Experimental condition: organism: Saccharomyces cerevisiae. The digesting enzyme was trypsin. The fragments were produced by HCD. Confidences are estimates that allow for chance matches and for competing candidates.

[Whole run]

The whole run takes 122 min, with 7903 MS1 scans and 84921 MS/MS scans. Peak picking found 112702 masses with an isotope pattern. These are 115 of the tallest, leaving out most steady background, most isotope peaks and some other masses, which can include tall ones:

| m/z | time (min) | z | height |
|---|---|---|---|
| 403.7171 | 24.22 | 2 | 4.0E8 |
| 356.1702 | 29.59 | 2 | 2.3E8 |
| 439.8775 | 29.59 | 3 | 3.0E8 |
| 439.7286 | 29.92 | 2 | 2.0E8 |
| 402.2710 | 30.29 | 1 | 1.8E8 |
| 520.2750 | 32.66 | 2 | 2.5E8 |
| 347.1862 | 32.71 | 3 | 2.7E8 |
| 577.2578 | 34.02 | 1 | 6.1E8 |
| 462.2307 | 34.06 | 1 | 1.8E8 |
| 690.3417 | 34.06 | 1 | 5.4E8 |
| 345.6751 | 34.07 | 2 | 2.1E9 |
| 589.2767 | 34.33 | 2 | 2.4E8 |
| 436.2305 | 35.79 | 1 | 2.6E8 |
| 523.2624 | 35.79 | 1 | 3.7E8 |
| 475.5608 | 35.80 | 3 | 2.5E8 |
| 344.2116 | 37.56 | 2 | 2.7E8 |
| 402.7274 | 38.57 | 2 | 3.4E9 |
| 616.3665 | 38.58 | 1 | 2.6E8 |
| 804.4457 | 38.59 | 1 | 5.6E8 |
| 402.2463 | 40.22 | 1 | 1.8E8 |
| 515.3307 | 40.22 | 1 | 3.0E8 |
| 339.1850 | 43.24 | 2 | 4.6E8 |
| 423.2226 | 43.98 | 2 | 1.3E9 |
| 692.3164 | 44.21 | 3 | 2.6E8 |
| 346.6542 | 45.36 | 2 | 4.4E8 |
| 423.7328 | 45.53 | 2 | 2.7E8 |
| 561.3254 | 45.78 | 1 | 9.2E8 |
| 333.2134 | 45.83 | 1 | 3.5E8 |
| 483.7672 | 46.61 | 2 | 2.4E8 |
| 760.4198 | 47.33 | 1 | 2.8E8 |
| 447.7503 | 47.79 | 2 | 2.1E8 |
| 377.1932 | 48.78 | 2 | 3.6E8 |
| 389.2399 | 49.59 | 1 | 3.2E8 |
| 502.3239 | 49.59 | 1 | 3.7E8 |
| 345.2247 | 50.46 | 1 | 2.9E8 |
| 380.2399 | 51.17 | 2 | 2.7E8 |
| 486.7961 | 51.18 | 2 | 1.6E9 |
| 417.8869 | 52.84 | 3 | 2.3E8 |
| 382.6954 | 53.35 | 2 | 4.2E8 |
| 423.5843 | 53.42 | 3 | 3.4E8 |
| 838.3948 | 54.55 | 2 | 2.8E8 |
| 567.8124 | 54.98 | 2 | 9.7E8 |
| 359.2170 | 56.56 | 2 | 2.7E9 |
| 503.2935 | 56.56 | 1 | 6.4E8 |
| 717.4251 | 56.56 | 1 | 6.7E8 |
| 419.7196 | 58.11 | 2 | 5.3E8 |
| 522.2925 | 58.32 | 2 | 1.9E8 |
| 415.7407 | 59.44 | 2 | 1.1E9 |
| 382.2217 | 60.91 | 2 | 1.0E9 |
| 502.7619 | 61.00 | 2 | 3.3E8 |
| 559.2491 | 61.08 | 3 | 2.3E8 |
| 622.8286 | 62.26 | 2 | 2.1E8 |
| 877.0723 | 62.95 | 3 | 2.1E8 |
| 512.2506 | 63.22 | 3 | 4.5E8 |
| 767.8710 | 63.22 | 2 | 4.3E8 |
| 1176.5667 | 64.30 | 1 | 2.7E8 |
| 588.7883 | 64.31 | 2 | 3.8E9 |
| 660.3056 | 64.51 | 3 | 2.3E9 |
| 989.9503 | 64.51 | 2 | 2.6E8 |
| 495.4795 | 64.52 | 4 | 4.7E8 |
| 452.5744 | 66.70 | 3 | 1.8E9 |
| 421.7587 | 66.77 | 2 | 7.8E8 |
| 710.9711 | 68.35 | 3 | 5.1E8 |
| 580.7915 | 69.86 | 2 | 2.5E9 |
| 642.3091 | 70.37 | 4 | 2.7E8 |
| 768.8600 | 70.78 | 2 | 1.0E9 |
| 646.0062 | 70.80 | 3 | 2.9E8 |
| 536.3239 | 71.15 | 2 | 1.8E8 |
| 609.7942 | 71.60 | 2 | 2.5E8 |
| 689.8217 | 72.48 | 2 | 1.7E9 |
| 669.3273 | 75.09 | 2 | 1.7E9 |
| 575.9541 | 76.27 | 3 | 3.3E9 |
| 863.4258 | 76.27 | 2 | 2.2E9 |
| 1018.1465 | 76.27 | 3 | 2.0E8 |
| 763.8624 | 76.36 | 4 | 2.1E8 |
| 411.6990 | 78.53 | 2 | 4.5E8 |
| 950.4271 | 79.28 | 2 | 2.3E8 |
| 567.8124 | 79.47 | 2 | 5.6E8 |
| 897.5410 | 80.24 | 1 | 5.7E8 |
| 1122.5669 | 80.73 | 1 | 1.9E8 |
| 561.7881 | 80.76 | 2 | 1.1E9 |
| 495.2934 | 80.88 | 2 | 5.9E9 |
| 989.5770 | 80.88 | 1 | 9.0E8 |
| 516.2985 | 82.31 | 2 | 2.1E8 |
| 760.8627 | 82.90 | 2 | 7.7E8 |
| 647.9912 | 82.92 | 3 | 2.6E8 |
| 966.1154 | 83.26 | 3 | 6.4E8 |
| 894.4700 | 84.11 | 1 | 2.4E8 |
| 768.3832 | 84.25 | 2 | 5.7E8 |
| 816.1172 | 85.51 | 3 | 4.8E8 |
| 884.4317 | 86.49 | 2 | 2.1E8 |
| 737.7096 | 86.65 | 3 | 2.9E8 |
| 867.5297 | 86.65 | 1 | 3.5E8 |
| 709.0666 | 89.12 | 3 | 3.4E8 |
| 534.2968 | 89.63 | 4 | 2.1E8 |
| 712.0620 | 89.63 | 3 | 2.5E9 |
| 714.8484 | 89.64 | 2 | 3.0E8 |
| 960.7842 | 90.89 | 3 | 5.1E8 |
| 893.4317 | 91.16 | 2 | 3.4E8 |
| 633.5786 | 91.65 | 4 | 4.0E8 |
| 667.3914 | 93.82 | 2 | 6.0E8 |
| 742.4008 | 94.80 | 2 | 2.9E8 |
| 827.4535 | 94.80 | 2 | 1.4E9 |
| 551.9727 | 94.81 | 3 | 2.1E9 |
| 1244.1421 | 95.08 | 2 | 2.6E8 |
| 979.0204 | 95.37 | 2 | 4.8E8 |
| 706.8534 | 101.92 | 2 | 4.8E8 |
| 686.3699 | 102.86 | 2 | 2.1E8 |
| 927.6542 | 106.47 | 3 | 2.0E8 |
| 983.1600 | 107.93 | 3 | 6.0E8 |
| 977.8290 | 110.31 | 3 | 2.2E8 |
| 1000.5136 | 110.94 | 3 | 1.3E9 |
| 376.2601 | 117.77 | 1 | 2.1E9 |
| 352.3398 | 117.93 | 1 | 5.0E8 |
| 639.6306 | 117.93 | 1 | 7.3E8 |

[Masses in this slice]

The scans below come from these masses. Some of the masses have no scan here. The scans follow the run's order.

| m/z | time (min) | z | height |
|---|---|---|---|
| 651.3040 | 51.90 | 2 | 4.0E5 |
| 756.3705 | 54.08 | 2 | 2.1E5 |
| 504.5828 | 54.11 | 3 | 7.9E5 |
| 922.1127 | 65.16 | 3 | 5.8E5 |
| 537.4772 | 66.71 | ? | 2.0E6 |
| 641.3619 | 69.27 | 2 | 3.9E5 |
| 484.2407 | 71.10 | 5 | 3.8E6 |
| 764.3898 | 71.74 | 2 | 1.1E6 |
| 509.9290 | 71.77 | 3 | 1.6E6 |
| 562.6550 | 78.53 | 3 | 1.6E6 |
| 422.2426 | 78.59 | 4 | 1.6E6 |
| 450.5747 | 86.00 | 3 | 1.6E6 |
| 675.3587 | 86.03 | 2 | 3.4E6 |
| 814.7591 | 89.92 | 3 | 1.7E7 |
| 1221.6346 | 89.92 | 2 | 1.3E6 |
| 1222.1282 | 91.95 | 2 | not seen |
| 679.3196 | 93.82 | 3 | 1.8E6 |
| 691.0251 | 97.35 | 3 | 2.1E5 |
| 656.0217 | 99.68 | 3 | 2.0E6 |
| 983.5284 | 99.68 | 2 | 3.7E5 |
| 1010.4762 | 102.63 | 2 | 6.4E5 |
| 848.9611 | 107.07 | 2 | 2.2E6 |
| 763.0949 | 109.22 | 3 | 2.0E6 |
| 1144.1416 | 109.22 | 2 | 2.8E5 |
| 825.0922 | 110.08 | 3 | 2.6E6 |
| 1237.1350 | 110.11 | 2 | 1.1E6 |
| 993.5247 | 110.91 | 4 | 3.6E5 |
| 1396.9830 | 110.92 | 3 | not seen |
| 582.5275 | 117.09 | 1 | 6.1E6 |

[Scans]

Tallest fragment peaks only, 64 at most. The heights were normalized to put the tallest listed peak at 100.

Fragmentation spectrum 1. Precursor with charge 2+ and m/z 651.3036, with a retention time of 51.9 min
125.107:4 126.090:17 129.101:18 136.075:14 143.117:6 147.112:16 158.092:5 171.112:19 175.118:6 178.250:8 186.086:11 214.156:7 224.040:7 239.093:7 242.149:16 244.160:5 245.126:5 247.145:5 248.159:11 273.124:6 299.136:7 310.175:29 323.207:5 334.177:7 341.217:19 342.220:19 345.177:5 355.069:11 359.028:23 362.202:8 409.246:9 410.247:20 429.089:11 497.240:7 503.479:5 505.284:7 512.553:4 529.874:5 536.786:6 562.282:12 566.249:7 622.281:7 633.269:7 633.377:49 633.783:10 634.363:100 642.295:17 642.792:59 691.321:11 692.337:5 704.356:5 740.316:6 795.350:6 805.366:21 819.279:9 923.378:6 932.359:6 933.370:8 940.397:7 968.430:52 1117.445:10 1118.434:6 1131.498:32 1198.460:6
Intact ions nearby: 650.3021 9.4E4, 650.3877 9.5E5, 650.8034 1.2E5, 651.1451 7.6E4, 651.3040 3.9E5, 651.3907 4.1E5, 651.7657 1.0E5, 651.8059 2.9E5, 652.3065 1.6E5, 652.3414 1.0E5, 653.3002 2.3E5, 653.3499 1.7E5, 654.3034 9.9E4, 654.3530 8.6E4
Ion assignments:
147.112  y1
248.159  y2
362.202  y3
562.282  y5
691.321  y6
805.366  y7
968.430  y8
1131.498  y9
566.249  y9²⁺
171.112  b1
334.177  b2
497.240  b3
740.316  b5
940.397  b7
129.101  y1-H2O
345.177  y3-NH3
923.378  b7-NH3
143.117  a1
642.295  parent-H2O²⁺
642.792  parent-NH3²⁺
136.075  immonium Y
Call: [Acetyl]-KYYNEAENTK
Est. probability: 0.90

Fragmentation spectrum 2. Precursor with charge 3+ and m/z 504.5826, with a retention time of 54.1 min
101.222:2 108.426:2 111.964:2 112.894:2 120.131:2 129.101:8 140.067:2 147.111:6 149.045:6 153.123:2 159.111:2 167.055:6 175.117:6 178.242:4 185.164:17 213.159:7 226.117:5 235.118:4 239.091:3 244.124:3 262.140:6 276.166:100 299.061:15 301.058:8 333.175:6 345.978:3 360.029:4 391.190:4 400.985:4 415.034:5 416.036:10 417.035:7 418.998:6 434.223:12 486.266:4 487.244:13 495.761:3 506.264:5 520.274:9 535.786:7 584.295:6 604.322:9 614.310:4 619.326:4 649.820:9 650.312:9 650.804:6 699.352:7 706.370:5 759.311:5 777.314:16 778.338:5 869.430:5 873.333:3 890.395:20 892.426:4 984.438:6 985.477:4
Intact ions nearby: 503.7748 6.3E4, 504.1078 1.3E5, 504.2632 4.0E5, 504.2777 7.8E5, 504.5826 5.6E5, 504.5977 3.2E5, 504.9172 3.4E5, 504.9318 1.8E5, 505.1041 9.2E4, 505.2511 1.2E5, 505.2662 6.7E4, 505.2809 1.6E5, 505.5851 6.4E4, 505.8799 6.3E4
Ion assignments:
147.111  y1
262.140  y2
333.175  y3
434.223  y4
604.322  y6
535.786  y10²⁺
584.295  y11²⁺
129.101  y1-H2O
487.244  y5-H2O
777.314  b7-H2O
890.395  b8-H2O
Call: ETNPHSELVATADK
Est. probability: 0.99

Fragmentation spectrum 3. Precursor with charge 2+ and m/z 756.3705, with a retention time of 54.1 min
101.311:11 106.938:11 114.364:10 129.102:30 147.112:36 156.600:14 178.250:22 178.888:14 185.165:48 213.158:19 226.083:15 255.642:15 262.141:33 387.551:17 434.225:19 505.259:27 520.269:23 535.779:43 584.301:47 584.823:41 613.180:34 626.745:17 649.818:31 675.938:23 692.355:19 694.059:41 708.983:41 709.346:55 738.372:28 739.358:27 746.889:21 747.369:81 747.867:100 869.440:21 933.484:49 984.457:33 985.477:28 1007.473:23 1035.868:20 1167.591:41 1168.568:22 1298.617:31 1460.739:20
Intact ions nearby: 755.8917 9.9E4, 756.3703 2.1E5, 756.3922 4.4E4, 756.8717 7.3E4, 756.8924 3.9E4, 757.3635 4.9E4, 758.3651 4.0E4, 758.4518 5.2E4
The same neutral mass as scan 2, at another charge and at about the same time. Recurring here: scan 2's y1, y2, y4, y10²⁺ and y11²⁺.
Ion assignments:
147.112  y1
262.141  y2
434.225  y4
505.259  y5
933.484  y9
535.779  y10²⁺
1167.591  y11
584.301  y11²⁺
1007.473  b9
129.102  y1-H2O
747.369  parent-H2O²⁺
747.867  parent-H2O²⁺ iso1
Call: ETNPHSELVATADK
Est. probability: 0.99

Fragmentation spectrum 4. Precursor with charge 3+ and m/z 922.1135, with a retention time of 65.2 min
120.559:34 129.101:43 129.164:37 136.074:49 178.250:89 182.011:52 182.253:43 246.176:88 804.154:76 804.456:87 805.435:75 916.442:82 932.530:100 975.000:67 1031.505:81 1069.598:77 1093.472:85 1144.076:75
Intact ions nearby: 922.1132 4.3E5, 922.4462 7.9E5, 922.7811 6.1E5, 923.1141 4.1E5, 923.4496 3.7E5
Ion assignments:
804.456  y8
932.530  y9
1069.598  y10
1093.472  b9
129.101  y1-H2O
916.442  parent-NH3³⁺
136.074  immonium Y
Call: ADYESHNLYTC[+71.0371]EVVHKTSSSPVVK
Est. probability: 0.60
Could also be: another sequence or form - 0.40

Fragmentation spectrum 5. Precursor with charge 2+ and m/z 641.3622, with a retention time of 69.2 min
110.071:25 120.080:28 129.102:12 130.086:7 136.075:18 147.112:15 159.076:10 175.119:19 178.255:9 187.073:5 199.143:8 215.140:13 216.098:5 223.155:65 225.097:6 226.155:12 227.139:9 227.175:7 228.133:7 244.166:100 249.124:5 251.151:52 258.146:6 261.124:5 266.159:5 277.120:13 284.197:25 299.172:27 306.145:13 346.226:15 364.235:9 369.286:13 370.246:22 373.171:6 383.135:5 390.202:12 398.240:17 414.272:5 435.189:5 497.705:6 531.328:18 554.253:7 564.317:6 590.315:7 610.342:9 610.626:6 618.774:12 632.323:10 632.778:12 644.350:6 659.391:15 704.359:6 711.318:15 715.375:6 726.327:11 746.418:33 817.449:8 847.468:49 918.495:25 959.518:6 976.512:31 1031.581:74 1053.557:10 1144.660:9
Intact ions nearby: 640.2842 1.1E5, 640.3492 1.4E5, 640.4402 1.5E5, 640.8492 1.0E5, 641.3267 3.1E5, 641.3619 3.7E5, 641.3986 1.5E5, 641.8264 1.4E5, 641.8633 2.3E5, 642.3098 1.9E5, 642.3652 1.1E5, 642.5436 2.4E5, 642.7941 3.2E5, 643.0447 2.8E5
Ion assignments:
147.112  y1
390.202  y3
590.315  y5
704.359  y6
817.449  y7
918.495  y8
1031.581  y9
1144.660  y10
251.151  b2
364.235  b3
129.102  y1-H2O
130.086  y1-NH3
258.146  y2-H2O
373.171  y3-NH3
564.317  y10-NH3²⁺
346.226  b3-H2O
223.155  a2
110.071  immonium H
Call: HIITLNSINEK
Est. probability: 0.99
Looks chimeric with: TGFETSQGSLVR (2+), giving b2 159.076, y1 175.119, b3 306.145, b4 435.189, y5 531.328, y7 746.418, y8 847.468, y9 976.512

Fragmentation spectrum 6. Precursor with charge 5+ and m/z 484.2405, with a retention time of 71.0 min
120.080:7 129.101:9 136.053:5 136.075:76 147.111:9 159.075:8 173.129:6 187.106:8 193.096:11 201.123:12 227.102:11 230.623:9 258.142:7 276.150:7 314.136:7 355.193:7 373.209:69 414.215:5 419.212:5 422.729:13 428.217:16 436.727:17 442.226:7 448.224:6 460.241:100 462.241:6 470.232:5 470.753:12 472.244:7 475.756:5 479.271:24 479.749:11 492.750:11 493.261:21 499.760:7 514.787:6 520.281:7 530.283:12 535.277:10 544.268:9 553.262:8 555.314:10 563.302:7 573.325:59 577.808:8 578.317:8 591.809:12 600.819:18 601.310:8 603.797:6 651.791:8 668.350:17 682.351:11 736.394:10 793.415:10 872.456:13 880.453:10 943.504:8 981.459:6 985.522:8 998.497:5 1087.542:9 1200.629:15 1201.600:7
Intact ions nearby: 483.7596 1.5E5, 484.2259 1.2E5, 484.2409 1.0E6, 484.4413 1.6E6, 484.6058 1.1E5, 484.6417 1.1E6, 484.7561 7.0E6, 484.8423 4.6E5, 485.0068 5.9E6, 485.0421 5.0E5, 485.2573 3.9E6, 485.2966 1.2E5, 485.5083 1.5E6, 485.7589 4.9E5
Ion assignments: no ion series assigned
Call: no reliable match

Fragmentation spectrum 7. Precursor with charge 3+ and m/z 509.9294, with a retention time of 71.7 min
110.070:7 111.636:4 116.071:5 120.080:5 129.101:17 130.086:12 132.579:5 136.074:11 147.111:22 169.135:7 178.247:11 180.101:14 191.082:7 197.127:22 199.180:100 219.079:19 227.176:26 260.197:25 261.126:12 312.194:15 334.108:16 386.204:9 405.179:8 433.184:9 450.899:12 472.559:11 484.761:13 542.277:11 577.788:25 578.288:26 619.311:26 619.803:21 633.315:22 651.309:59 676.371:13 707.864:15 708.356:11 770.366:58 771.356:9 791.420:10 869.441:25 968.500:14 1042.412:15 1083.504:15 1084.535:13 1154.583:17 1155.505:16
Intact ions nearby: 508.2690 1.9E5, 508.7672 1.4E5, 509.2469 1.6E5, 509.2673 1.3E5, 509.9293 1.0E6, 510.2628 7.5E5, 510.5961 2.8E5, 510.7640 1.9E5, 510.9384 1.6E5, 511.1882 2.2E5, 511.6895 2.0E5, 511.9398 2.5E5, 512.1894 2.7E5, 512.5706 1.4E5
Ion assignments:
147.111  y1
260.197  y2
633.315  y5
770.366  y6
869.441  y7
968.500  y8
484.761  y8²⁺
542.277  y9²⁺
1154.583  y10
577.788  y10²⁺
651.309  y11²⁺
227.176  b2
130.086  y1-NH3
619.311  y11-CH4SO²⁺
199.180  a2
219.079  M[Oxidation]A internal
261.126  LM[Oxidation] internal
334.108  M[Oxidation]AD internal
110.070  immonium H
578.288  y10²⁺ iso1
Call: LLM[Oxidation]ADVVHDEELK
Est. probability: 0.99

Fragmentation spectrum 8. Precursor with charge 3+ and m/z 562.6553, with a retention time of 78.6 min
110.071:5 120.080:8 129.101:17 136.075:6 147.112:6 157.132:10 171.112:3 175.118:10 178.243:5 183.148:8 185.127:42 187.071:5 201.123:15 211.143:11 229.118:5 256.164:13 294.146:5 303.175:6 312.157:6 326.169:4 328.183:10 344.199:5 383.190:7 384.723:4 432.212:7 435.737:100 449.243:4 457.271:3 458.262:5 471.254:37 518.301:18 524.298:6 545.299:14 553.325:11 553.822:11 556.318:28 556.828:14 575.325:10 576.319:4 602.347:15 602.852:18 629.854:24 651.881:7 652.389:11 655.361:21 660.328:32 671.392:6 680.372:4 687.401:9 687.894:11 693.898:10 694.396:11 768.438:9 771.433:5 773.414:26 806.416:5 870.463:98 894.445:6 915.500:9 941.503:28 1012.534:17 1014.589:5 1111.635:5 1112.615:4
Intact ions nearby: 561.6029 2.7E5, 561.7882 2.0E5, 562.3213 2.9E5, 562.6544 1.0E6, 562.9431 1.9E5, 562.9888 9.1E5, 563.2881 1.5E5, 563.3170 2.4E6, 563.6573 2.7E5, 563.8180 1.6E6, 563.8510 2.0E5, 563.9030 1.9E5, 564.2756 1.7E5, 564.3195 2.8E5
Ion assignments:
175.118  y1
518.301  y4
655.361  y5
328.183  y5²⁺
768.438  y6
384.723  y6²⁺
915.500  y7
458.262  y7²⁺
1014.589  y8
1111.635  y9
556.318  y9²⁺
629.854  y10²⁺
693.898  y11²⁺
187.071  b2
575.325  b5
771.433  b7
576.319  b10-NH3²⁺
110.071  immonium H
120.080  immonium F
694.396  y11²⁺ iso1
Call: DAIKFPVFIHSQKR
Est. probability: 0.99
Looks chimeric with: LAAPLDLEQR (2+), giving b2 185.127, b3 256.164, y2 303.175, y4 545.299, y5 660.328, y6 773.414, y7 870.463, y8 941.503, y9 1012.534

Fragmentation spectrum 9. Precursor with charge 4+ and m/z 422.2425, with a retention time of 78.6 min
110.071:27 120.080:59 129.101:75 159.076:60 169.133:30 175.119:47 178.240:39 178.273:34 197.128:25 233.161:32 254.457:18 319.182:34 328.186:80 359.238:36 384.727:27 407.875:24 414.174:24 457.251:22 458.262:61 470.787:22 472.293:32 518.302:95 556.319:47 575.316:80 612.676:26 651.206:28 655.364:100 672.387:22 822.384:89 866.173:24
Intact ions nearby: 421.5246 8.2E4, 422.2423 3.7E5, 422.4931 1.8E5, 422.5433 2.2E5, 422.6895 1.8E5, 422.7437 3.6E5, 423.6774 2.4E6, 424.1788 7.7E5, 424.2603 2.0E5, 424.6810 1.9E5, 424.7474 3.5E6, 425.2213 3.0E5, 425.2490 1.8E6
The same neutral mass as scan 8, in a different charge state and at about the same time. Recurring here: that scan's b5, y1, y4, y5, y5²⁺, y6²⁺, y7²⁺ and y9²⁺.
Ion assignments:
175.119  y1
518.302  y4
655.364  y5
328.186  y5²⁺
384.727  y6²⁺
458.262  y7²⁺
556.319  y9²⁺
575.316  b5
319.182  y5-H2O²⁺
159.076  a2
169.133  PV-CO internal
197.128  PV internal
472.293  KFPV internal
110.071  immonium H
120.080  immonium F
Call: DAIKFPVFIHSQKR
Est. probability: 0.90

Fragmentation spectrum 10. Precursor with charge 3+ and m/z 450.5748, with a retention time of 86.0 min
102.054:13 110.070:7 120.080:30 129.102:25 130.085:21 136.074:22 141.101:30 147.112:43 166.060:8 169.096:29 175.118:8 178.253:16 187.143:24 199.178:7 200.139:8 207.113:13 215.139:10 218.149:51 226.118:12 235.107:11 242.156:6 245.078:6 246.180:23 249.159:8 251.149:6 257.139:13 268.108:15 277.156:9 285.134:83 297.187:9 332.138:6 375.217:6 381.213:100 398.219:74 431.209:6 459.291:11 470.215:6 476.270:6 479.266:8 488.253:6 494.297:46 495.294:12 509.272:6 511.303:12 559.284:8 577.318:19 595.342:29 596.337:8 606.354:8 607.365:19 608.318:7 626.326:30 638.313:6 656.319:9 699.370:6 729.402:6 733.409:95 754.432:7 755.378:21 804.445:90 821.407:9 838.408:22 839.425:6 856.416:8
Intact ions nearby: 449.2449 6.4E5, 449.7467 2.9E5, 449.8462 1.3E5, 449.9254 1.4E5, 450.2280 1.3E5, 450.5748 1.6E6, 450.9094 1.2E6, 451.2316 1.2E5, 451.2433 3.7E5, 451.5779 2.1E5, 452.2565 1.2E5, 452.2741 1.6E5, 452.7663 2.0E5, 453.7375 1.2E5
Ion assignments:
147.112  y1
218.149  y2
381.213  y3
494.297  y4
595.342  y5
839.425  y7
285.134  b2
398.219  b3
511.303  b4
626.326  b5
755.378  b6
856.416  b7
129.102  y1-H2O
130.085  y1-NH3
200.139  y2-H2O
821.407  y7-H2O
608.318  b5-H2O
838.408  b7-H2O
257.139  a2
187.143  TI-CO internal
207.113  YA-CO internal
215.139  TI internal
235.107  YA internal
245.078  DE internal
249.159  IY-CO internal
251.149  HL internal
277.156  IY internal
102.054  immonium E
110.070  immonium H
120.080  immonium F
136.074  immonium Y
Call: FHLLDETIYAK
Est. probability: 0.99

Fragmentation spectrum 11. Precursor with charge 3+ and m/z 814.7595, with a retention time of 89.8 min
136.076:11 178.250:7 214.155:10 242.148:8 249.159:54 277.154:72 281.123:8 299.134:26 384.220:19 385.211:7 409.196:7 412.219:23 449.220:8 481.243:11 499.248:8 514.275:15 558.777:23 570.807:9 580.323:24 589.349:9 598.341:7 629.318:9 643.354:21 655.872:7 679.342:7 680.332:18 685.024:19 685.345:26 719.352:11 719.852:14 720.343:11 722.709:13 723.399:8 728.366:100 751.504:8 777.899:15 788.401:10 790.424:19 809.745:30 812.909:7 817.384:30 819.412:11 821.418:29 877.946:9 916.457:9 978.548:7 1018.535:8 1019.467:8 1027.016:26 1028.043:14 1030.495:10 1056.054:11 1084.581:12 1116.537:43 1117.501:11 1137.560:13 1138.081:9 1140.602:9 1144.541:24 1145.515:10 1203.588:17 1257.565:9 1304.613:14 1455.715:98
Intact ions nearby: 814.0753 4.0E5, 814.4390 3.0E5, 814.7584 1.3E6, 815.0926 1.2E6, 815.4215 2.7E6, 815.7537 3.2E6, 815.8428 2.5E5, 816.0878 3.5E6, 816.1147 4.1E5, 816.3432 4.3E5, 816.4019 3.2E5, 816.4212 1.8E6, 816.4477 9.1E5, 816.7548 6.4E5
Ion assignments:
680.332  y6
817.384  y7
409.196  y7²⁺
916.457  y8
1030.495  y9
1144.541  y10
629.318  y11²⁺
1455.715  y13
728.366  y13²⁺
777.899  y14²⁺
821.418  y15²⁺
877.946  y16²⁺
1027.016  y19²⁺
722.709  y20³⁺
277.154  b2
719.352  y13-H2O²⁺
719.852  y13-NH3²⁺
812.909  y15-NH3²⁺
249.159  a2
281.123  PSN-H2O internal
299.134  PSN internal
385.211  SVPT internal
412.219  LPSN internal
136.076  immonium Y
Call: YLLPSNISVPTINNVHTSESTR
Est. probability: 0.99

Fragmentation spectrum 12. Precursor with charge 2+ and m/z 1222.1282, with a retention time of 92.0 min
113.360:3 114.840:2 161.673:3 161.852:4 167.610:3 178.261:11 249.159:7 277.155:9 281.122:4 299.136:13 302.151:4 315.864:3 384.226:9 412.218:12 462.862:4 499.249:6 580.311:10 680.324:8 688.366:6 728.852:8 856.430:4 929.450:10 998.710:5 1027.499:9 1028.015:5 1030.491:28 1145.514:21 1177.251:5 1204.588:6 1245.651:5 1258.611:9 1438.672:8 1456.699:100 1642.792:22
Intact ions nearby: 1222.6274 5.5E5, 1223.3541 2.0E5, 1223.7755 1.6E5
Relative to scan 11, the neutral mass is about 0.99 Da heavier. Recurring here: scan 11's b2, y6 and y9. Shifted by that mass, divided by the ion's charge: scan 11's y10 to 1145.514, y13 to 1456.699, y13²⁺ to 728.852, y19²⁺ to 1027.499.
Ion assignments:
680.324  y6
1030.491  y9
1145.514  y10
1258.611  y11
1456.699  y13
728.852  y13²⁺
1642.792  y15
1027.499  y19²⁺
277.155  b2
688.366  b6
1438.672  y13-H2O
249.159  a2
281.122  PSN-H2O internal
299.136  PSN internal
412.218  LPSN internal
499.249  PSNIS internal
Call: YLLPSNISVPTIN[Deamidated]NVHTSESTR
Est. probability: 0.90

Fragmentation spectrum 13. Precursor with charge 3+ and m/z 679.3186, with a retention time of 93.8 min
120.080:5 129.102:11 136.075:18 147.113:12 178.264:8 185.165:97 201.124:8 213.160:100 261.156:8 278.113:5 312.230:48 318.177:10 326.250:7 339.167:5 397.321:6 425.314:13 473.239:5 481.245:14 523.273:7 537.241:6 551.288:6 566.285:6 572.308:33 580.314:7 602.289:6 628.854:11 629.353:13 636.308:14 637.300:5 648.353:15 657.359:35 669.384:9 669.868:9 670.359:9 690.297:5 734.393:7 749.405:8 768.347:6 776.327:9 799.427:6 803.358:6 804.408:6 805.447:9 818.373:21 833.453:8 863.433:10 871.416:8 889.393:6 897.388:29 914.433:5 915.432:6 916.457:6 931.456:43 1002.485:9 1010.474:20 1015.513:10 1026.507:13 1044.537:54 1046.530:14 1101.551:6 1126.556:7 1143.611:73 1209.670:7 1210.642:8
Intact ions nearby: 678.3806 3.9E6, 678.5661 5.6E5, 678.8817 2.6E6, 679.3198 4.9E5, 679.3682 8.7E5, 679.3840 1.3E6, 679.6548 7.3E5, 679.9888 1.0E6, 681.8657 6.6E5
Ion assignments:
147.113  y1
261.156  y2
537.241  y4
636.308  y5
749.405  y6
863.433  y7
1026.507  y8
914.433  y15²⁺
566.285  b5
768.347  b7
897.388  b8
1010.474  b9
473.239  y4-CH4SO
572.308  y5-CH4SO
136.075  immonium Y
Call: HAPM[Oxidation]ISDEIYNIVM[Oxidation]ENK
Est. probability: 0.90

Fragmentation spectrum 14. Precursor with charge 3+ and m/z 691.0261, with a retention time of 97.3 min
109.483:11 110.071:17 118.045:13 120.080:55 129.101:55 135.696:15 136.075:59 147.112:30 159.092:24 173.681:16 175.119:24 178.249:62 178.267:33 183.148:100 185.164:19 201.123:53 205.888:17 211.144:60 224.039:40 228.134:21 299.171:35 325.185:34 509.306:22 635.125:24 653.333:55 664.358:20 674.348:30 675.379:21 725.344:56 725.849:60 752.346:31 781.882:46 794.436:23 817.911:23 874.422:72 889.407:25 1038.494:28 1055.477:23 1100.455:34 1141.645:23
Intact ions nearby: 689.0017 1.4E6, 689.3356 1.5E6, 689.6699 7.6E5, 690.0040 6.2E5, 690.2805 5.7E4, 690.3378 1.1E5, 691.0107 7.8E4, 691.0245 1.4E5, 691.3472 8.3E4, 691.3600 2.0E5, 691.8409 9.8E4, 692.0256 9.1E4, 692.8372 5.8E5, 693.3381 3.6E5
Ion assignments:
147.112  y1
752.346  y6
889.407  y7
725.344  y12²⁺
781.882  y13²⁺
874.422  y15²⁺
653.333  y17³⁺
211.144  b2
509.306  b5
794.436  b8
129.101  y1-H2O
183.148  a2
299.171  INA internal
325.185  PIN internal
110.071  immonium H
120.080  immonium F
725.849  y12²⁺ iso1
Call: IPINAIGDLQFHFQDNTK
Est. probability: 0.90

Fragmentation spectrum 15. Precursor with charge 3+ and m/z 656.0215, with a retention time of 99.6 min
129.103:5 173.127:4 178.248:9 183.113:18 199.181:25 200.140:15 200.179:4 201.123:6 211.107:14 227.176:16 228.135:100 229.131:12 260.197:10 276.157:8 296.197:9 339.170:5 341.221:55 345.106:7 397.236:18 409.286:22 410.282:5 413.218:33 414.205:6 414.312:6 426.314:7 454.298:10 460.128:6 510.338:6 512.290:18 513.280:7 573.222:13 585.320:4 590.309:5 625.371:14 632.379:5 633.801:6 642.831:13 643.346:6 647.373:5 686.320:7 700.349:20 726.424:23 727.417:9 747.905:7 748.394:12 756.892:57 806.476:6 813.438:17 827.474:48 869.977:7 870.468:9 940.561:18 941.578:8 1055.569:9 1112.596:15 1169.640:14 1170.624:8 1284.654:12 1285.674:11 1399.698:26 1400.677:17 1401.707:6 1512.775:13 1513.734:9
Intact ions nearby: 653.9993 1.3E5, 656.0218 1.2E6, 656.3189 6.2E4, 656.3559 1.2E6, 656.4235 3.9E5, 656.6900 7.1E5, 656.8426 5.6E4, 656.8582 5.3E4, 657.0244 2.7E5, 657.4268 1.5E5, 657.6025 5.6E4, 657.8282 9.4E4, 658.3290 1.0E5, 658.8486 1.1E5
Ion assignments:
276.157  y2
413.218  y3
512.290  y4
625.371  y5
726.424  y6
827.474  y7
940.561  y8
1055.569  y9
1112.596  y10
1169.640  y11
585.320  y11²⁺
1284.654  y12
642.831  y12²⁺
1399.698  y13
700.349  y13²⁺
1512.775  y14
756.892  y14²⁺
813.438  y15²⁺
869.977  y16²⁺
228.135  b2
341.221  b3
454.298  b4
129.103  y1-H2O
211.107  b2-NH3
200.140  a2
426.314  a4
227.176  LI internal
345.106  DDGG internal
Call: LNLILDDGGDLTTLVHEK
Est. probability: 0.99

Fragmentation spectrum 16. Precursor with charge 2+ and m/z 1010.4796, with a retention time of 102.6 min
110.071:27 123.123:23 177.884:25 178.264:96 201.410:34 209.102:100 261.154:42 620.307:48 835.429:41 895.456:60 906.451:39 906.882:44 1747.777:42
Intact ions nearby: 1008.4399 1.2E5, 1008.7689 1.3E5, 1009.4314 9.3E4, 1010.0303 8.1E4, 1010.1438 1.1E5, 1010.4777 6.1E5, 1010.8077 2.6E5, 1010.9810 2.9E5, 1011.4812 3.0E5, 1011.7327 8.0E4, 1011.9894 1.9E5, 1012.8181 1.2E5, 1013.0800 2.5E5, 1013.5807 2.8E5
Ion assignments:
261.154  y2
620.307  y5
209.102  b2
110.071  immonium H
Call: HAPM[Oxidation]ISDEIYNIVMENK
Est. probability: 0.60
Could also be: another sequence or form - 0.40

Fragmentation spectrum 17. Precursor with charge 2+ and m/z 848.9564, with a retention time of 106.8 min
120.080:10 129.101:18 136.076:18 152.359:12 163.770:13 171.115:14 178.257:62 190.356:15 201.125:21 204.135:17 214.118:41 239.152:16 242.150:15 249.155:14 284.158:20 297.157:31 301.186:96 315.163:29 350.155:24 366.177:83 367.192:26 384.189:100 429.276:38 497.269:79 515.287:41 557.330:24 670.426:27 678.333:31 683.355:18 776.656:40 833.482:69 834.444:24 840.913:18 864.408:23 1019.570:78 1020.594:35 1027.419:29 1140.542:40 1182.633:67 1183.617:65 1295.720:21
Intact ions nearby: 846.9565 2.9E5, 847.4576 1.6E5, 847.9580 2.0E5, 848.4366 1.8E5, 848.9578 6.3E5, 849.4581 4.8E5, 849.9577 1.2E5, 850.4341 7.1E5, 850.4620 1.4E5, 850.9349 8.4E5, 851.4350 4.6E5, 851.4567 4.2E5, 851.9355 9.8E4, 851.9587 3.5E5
Ion assignments: no ion series assigned
Call: no confident match

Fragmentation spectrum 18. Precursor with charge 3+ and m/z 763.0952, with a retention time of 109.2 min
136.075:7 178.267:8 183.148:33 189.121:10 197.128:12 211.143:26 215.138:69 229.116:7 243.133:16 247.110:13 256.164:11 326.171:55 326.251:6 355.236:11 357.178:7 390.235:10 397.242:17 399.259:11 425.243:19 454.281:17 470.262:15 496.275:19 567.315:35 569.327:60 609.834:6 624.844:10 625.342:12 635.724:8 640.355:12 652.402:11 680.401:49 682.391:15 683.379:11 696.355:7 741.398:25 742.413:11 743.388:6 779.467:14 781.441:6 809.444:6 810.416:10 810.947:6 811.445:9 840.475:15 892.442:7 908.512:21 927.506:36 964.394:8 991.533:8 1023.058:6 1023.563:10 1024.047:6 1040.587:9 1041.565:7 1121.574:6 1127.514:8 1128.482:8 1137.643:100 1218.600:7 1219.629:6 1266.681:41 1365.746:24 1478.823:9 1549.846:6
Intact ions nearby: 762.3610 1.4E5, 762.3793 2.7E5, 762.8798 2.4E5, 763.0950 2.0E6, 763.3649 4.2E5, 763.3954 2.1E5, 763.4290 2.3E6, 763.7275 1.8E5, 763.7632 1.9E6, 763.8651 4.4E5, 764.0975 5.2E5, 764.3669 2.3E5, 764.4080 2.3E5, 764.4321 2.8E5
Ion assignments:
454.281  y4
640.355  y5
741.398  y6
840.475  y7
927.506  y8
1040.587  y9
1137.643  y10
569.327  y10²⁺
1266.681  y11
1365.746  y12
683.379  y12²⁺
1478.823  y13
1549.846  y14
810.947  y15²⁺
1023.058  y19²⁺
243.133  b2
809.444  b8
1023.563  y9-NH3
624.844  y11-H2O²⁺
625.342  y11-NH3²⁺
215.138  a2
781.441  a8
183.148  IP-CO internal
211.143  IP internal
229.116  LD internal
256.164  AAL internal
326.171  PLD internal
357.178  DVAA internal
397.242  PLSV internal
496.275  PLDVA internal
567.315  PLDVAA internal
811.445  y15²⁺ iso1
Call: EIPLDVAALVEPLSVTWHAVK
Est. probability: 0.99

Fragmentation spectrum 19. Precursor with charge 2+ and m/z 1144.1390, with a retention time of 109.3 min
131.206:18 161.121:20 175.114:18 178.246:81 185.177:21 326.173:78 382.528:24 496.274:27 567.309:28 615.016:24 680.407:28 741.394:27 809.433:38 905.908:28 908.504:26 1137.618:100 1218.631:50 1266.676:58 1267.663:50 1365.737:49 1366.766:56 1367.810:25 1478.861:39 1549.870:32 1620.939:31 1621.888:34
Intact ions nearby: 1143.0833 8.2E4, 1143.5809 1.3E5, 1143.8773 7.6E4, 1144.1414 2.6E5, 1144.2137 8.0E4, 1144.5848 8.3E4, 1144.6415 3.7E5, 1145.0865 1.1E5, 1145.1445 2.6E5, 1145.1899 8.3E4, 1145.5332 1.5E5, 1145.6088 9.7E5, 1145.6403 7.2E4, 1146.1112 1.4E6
Same neutral mass as scan 18, at another charge and at about the same time. The peaks in common include scan 18's b8, y6, y10, y11, y12 and y14.
Ion assignments:
741.394  y6
1137.618  y10
1266.676  y11
1365.737  y12
1478.861  y13
1549.870  y14
1620.939  y15
809.433  b8
496.274  PLDVA internal
567.309  PLDVAA internal
Call: EIPLDVAALVEPLSVTWHAVK
Est. probability: 0.90

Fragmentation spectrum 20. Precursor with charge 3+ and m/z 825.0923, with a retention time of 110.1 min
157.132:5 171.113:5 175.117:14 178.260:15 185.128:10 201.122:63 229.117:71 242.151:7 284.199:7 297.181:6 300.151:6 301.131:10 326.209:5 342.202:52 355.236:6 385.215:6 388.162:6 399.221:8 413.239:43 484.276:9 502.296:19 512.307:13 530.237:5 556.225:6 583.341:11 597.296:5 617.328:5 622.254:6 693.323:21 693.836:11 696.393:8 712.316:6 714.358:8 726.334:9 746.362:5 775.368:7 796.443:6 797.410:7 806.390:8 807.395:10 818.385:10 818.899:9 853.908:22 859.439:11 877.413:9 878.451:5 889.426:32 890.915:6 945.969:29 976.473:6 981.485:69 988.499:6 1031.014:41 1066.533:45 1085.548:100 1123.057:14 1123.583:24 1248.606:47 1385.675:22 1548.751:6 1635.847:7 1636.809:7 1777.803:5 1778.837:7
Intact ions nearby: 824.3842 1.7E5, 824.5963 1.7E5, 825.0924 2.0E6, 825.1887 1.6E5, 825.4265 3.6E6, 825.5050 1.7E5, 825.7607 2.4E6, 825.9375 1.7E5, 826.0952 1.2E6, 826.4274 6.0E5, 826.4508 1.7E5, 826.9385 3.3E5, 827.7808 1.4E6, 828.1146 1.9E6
Ion assignments:
175.117  y1
502.296  y4
617.328  y5
746.362  y6
859.439  y7
988.499  y8
1085.548  y9
1248.606  y10
1385.675  y11
1548.751  y12
818.385  y13²⁺
853.908  y14²⁺
889.426  y15²⁺
945.969  y16²⁺
981.485  y17²⁺
1031.014  y18²⁺
1066.533  y19²⁺
1123.057  y20²⁺
229.117  b2
342.202  b3
413.239  b4
512.307  b5
583.341  b6
201.122  a2
157.132  LA-CO internal
171.113  AV internal
185.128  LA internal
242.151  AVA internal
284.199  LAV internal
301.131  YH internal
355.236  LAVA internal
388.162  SYH internal
Call: DLLAVAIAASYHYPEIEDLVDR
Est. probability: 0.99

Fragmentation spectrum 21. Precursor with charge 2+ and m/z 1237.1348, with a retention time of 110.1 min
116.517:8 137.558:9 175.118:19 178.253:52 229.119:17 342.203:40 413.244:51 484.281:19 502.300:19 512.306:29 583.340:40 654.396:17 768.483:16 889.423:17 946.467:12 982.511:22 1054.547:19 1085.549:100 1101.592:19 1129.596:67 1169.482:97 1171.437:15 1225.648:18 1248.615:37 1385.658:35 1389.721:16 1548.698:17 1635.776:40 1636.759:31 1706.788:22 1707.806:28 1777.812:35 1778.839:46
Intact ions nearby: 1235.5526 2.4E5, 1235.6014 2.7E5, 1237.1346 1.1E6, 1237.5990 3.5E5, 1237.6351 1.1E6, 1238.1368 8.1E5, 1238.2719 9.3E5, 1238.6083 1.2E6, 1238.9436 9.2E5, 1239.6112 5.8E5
The same neutral mass as scan 20, at another charge and at about the same time. The peaks in common include that scan's b5, b6, y1, y4, y9, y10, y11 and y15²⁺.
Ion assignments:
175.118  y1
502.300  y4
1085.549  y9
1248.615  y10
1385.658  y11
1635.776  y13
1706.788  y14
1777.812  y15
889.423  y15²⁺
229.119  b2
342.203  b3
413.244  b4
512.306  b5
583.340  b6
1225.648  b12
484.281  y4-H2O
1707.806  y14 iso1
Call: DLLAVAIAASYHYPEIEDLVDR
Est. probability: 0.99

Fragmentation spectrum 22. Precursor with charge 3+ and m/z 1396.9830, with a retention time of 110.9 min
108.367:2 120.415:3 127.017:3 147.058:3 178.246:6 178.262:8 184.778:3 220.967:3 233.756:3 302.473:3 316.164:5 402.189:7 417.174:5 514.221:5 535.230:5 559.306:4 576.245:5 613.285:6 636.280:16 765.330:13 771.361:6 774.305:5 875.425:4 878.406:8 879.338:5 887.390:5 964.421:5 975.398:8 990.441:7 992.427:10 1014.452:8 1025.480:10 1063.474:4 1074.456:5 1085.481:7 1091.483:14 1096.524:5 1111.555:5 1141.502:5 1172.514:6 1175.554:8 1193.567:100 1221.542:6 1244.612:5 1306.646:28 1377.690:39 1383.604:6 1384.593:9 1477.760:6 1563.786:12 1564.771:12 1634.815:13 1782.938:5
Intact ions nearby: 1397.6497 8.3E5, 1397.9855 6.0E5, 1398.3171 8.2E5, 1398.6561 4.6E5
Ion assignments:
535.230  y5
636.280  y6
765.330  y7
878.406  y8
1025.480  y9
1096.524  y10
1193.567  y11
1306.646  y12
1377.690  y13
1563.786  y15
1634.815  y16
576.245  b5
879.338  b7
992.427  b8
1091.483  b9
1383.604  b11
1175.554  y11-H2O
975.398  b8-NH3
1074.456  b9-NH3
964.421  a8
316.164  PAF internal
613.285  PDETAV internal
Call: SSNLC[+71.0371]C[+71.0371]EIVEYSAPDETAVC[+71.0371]NLASVALPAFIETSEDGK
Est. probability: 0.90

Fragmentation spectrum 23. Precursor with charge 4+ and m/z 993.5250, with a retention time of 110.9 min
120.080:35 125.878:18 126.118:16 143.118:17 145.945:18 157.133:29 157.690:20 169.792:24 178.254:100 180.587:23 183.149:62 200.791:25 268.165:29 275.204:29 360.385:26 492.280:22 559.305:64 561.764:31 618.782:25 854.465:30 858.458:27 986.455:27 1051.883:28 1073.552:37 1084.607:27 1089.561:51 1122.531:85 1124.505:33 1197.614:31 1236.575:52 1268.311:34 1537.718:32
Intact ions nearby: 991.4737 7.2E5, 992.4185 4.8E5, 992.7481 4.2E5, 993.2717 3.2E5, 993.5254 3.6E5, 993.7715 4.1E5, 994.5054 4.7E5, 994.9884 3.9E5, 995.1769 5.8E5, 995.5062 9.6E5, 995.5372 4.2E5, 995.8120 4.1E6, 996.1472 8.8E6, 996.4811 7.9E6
Ion assignments:
1122.531  y9
561.764  y9²⁺
1236.575  y10
618.782  y10²⁺
1537.718  y13
268.165  b3
143.118  a2
Call: VAPLPSNNSLHLPLPIDVVLDEVTSLNPQDVQNEHR as its M+1 isotope
Est. probability: 0.60
Could also be: another sequence or form - 0.40

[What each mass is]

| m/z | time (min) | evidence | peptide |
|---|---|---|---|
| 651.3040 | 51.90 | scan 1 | [Acetyl]-KYYNEAENTK |
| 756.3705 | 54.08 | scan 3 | ETNPHSELVATADK |
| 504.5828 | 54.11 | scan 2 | ETNPHSELVATADK |
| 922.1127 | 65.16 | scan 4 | ADYESHNLYTC[+71.0371]EVVHKTSSSPVVK (uncertain) |
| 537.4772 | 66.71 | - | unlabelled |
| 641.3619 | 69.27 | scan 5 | HIITLNSINEK |
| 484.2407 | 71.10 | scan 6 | unlabelled |
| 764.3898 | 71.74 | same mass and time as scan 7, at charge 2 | LLM[Oxidation]ADVVHDEELK |
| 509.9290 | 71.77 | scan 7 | LLM[Oxidation]ADVVHDEELK |
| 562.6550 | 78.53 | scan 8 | DAIKFPVFIHSQKR |
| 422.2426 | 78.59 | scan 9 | DAIKFPVFIHSQKR |
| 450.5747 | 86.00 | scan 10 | FHLLDETIYAK |
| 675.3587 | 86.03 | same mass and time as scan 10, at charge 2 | FHLLDETIYAK |
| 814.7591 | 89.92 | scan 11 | YLLPSNISVPTINNVHTSESTR |
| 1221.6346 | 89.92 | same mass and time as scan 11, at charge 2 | YLLPSNISVPTINNVHTSESTR |
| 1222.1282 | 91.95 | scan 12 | YLLPSNISVPTIN[Deamidated]NVHTSESTR |
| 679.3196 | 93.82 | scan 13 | HAPM[Oxidation]ISDEIYNIVM[Oxidation]ENK |
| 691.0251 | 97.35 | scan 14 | IPINAIGDLQFHFQDNTK |
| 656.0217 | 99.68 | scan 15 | LNLILDDGGDLTTLVHEK |
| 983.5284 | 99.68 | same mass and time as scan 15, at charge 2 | LNLILDDGGDLTTLVHEK |
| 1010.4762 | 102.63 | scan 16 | HAPM[Oxidation]ISDEIYNIVMENK (uncertain) |
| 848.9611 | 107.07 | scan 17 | unlabelled |
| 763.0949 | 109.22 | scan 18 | EIPLDVAALVEPLSVTWHAVK |
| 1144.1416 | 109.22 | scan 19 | EIPLDVAALVEPLSVTWHAVK |
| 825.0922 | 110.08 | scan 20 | DLLAVAIAASYHYPEIEDLVDR |
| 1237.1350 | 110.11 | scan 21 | DLLAVAIAASYHYPEIEDLVDR |
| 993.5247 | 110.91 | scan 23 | VAPLPSNNSLHLPLPIDVVLDEVTSLNPQDVQNEHR as its M+1 isotope (uncertain) |
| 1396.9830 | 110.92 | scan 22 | SSNLC[+71.0371]C[+71.0371]EIVEYSAPDETAVC[+71.0371]NLASVALPAFIETSEDGK |
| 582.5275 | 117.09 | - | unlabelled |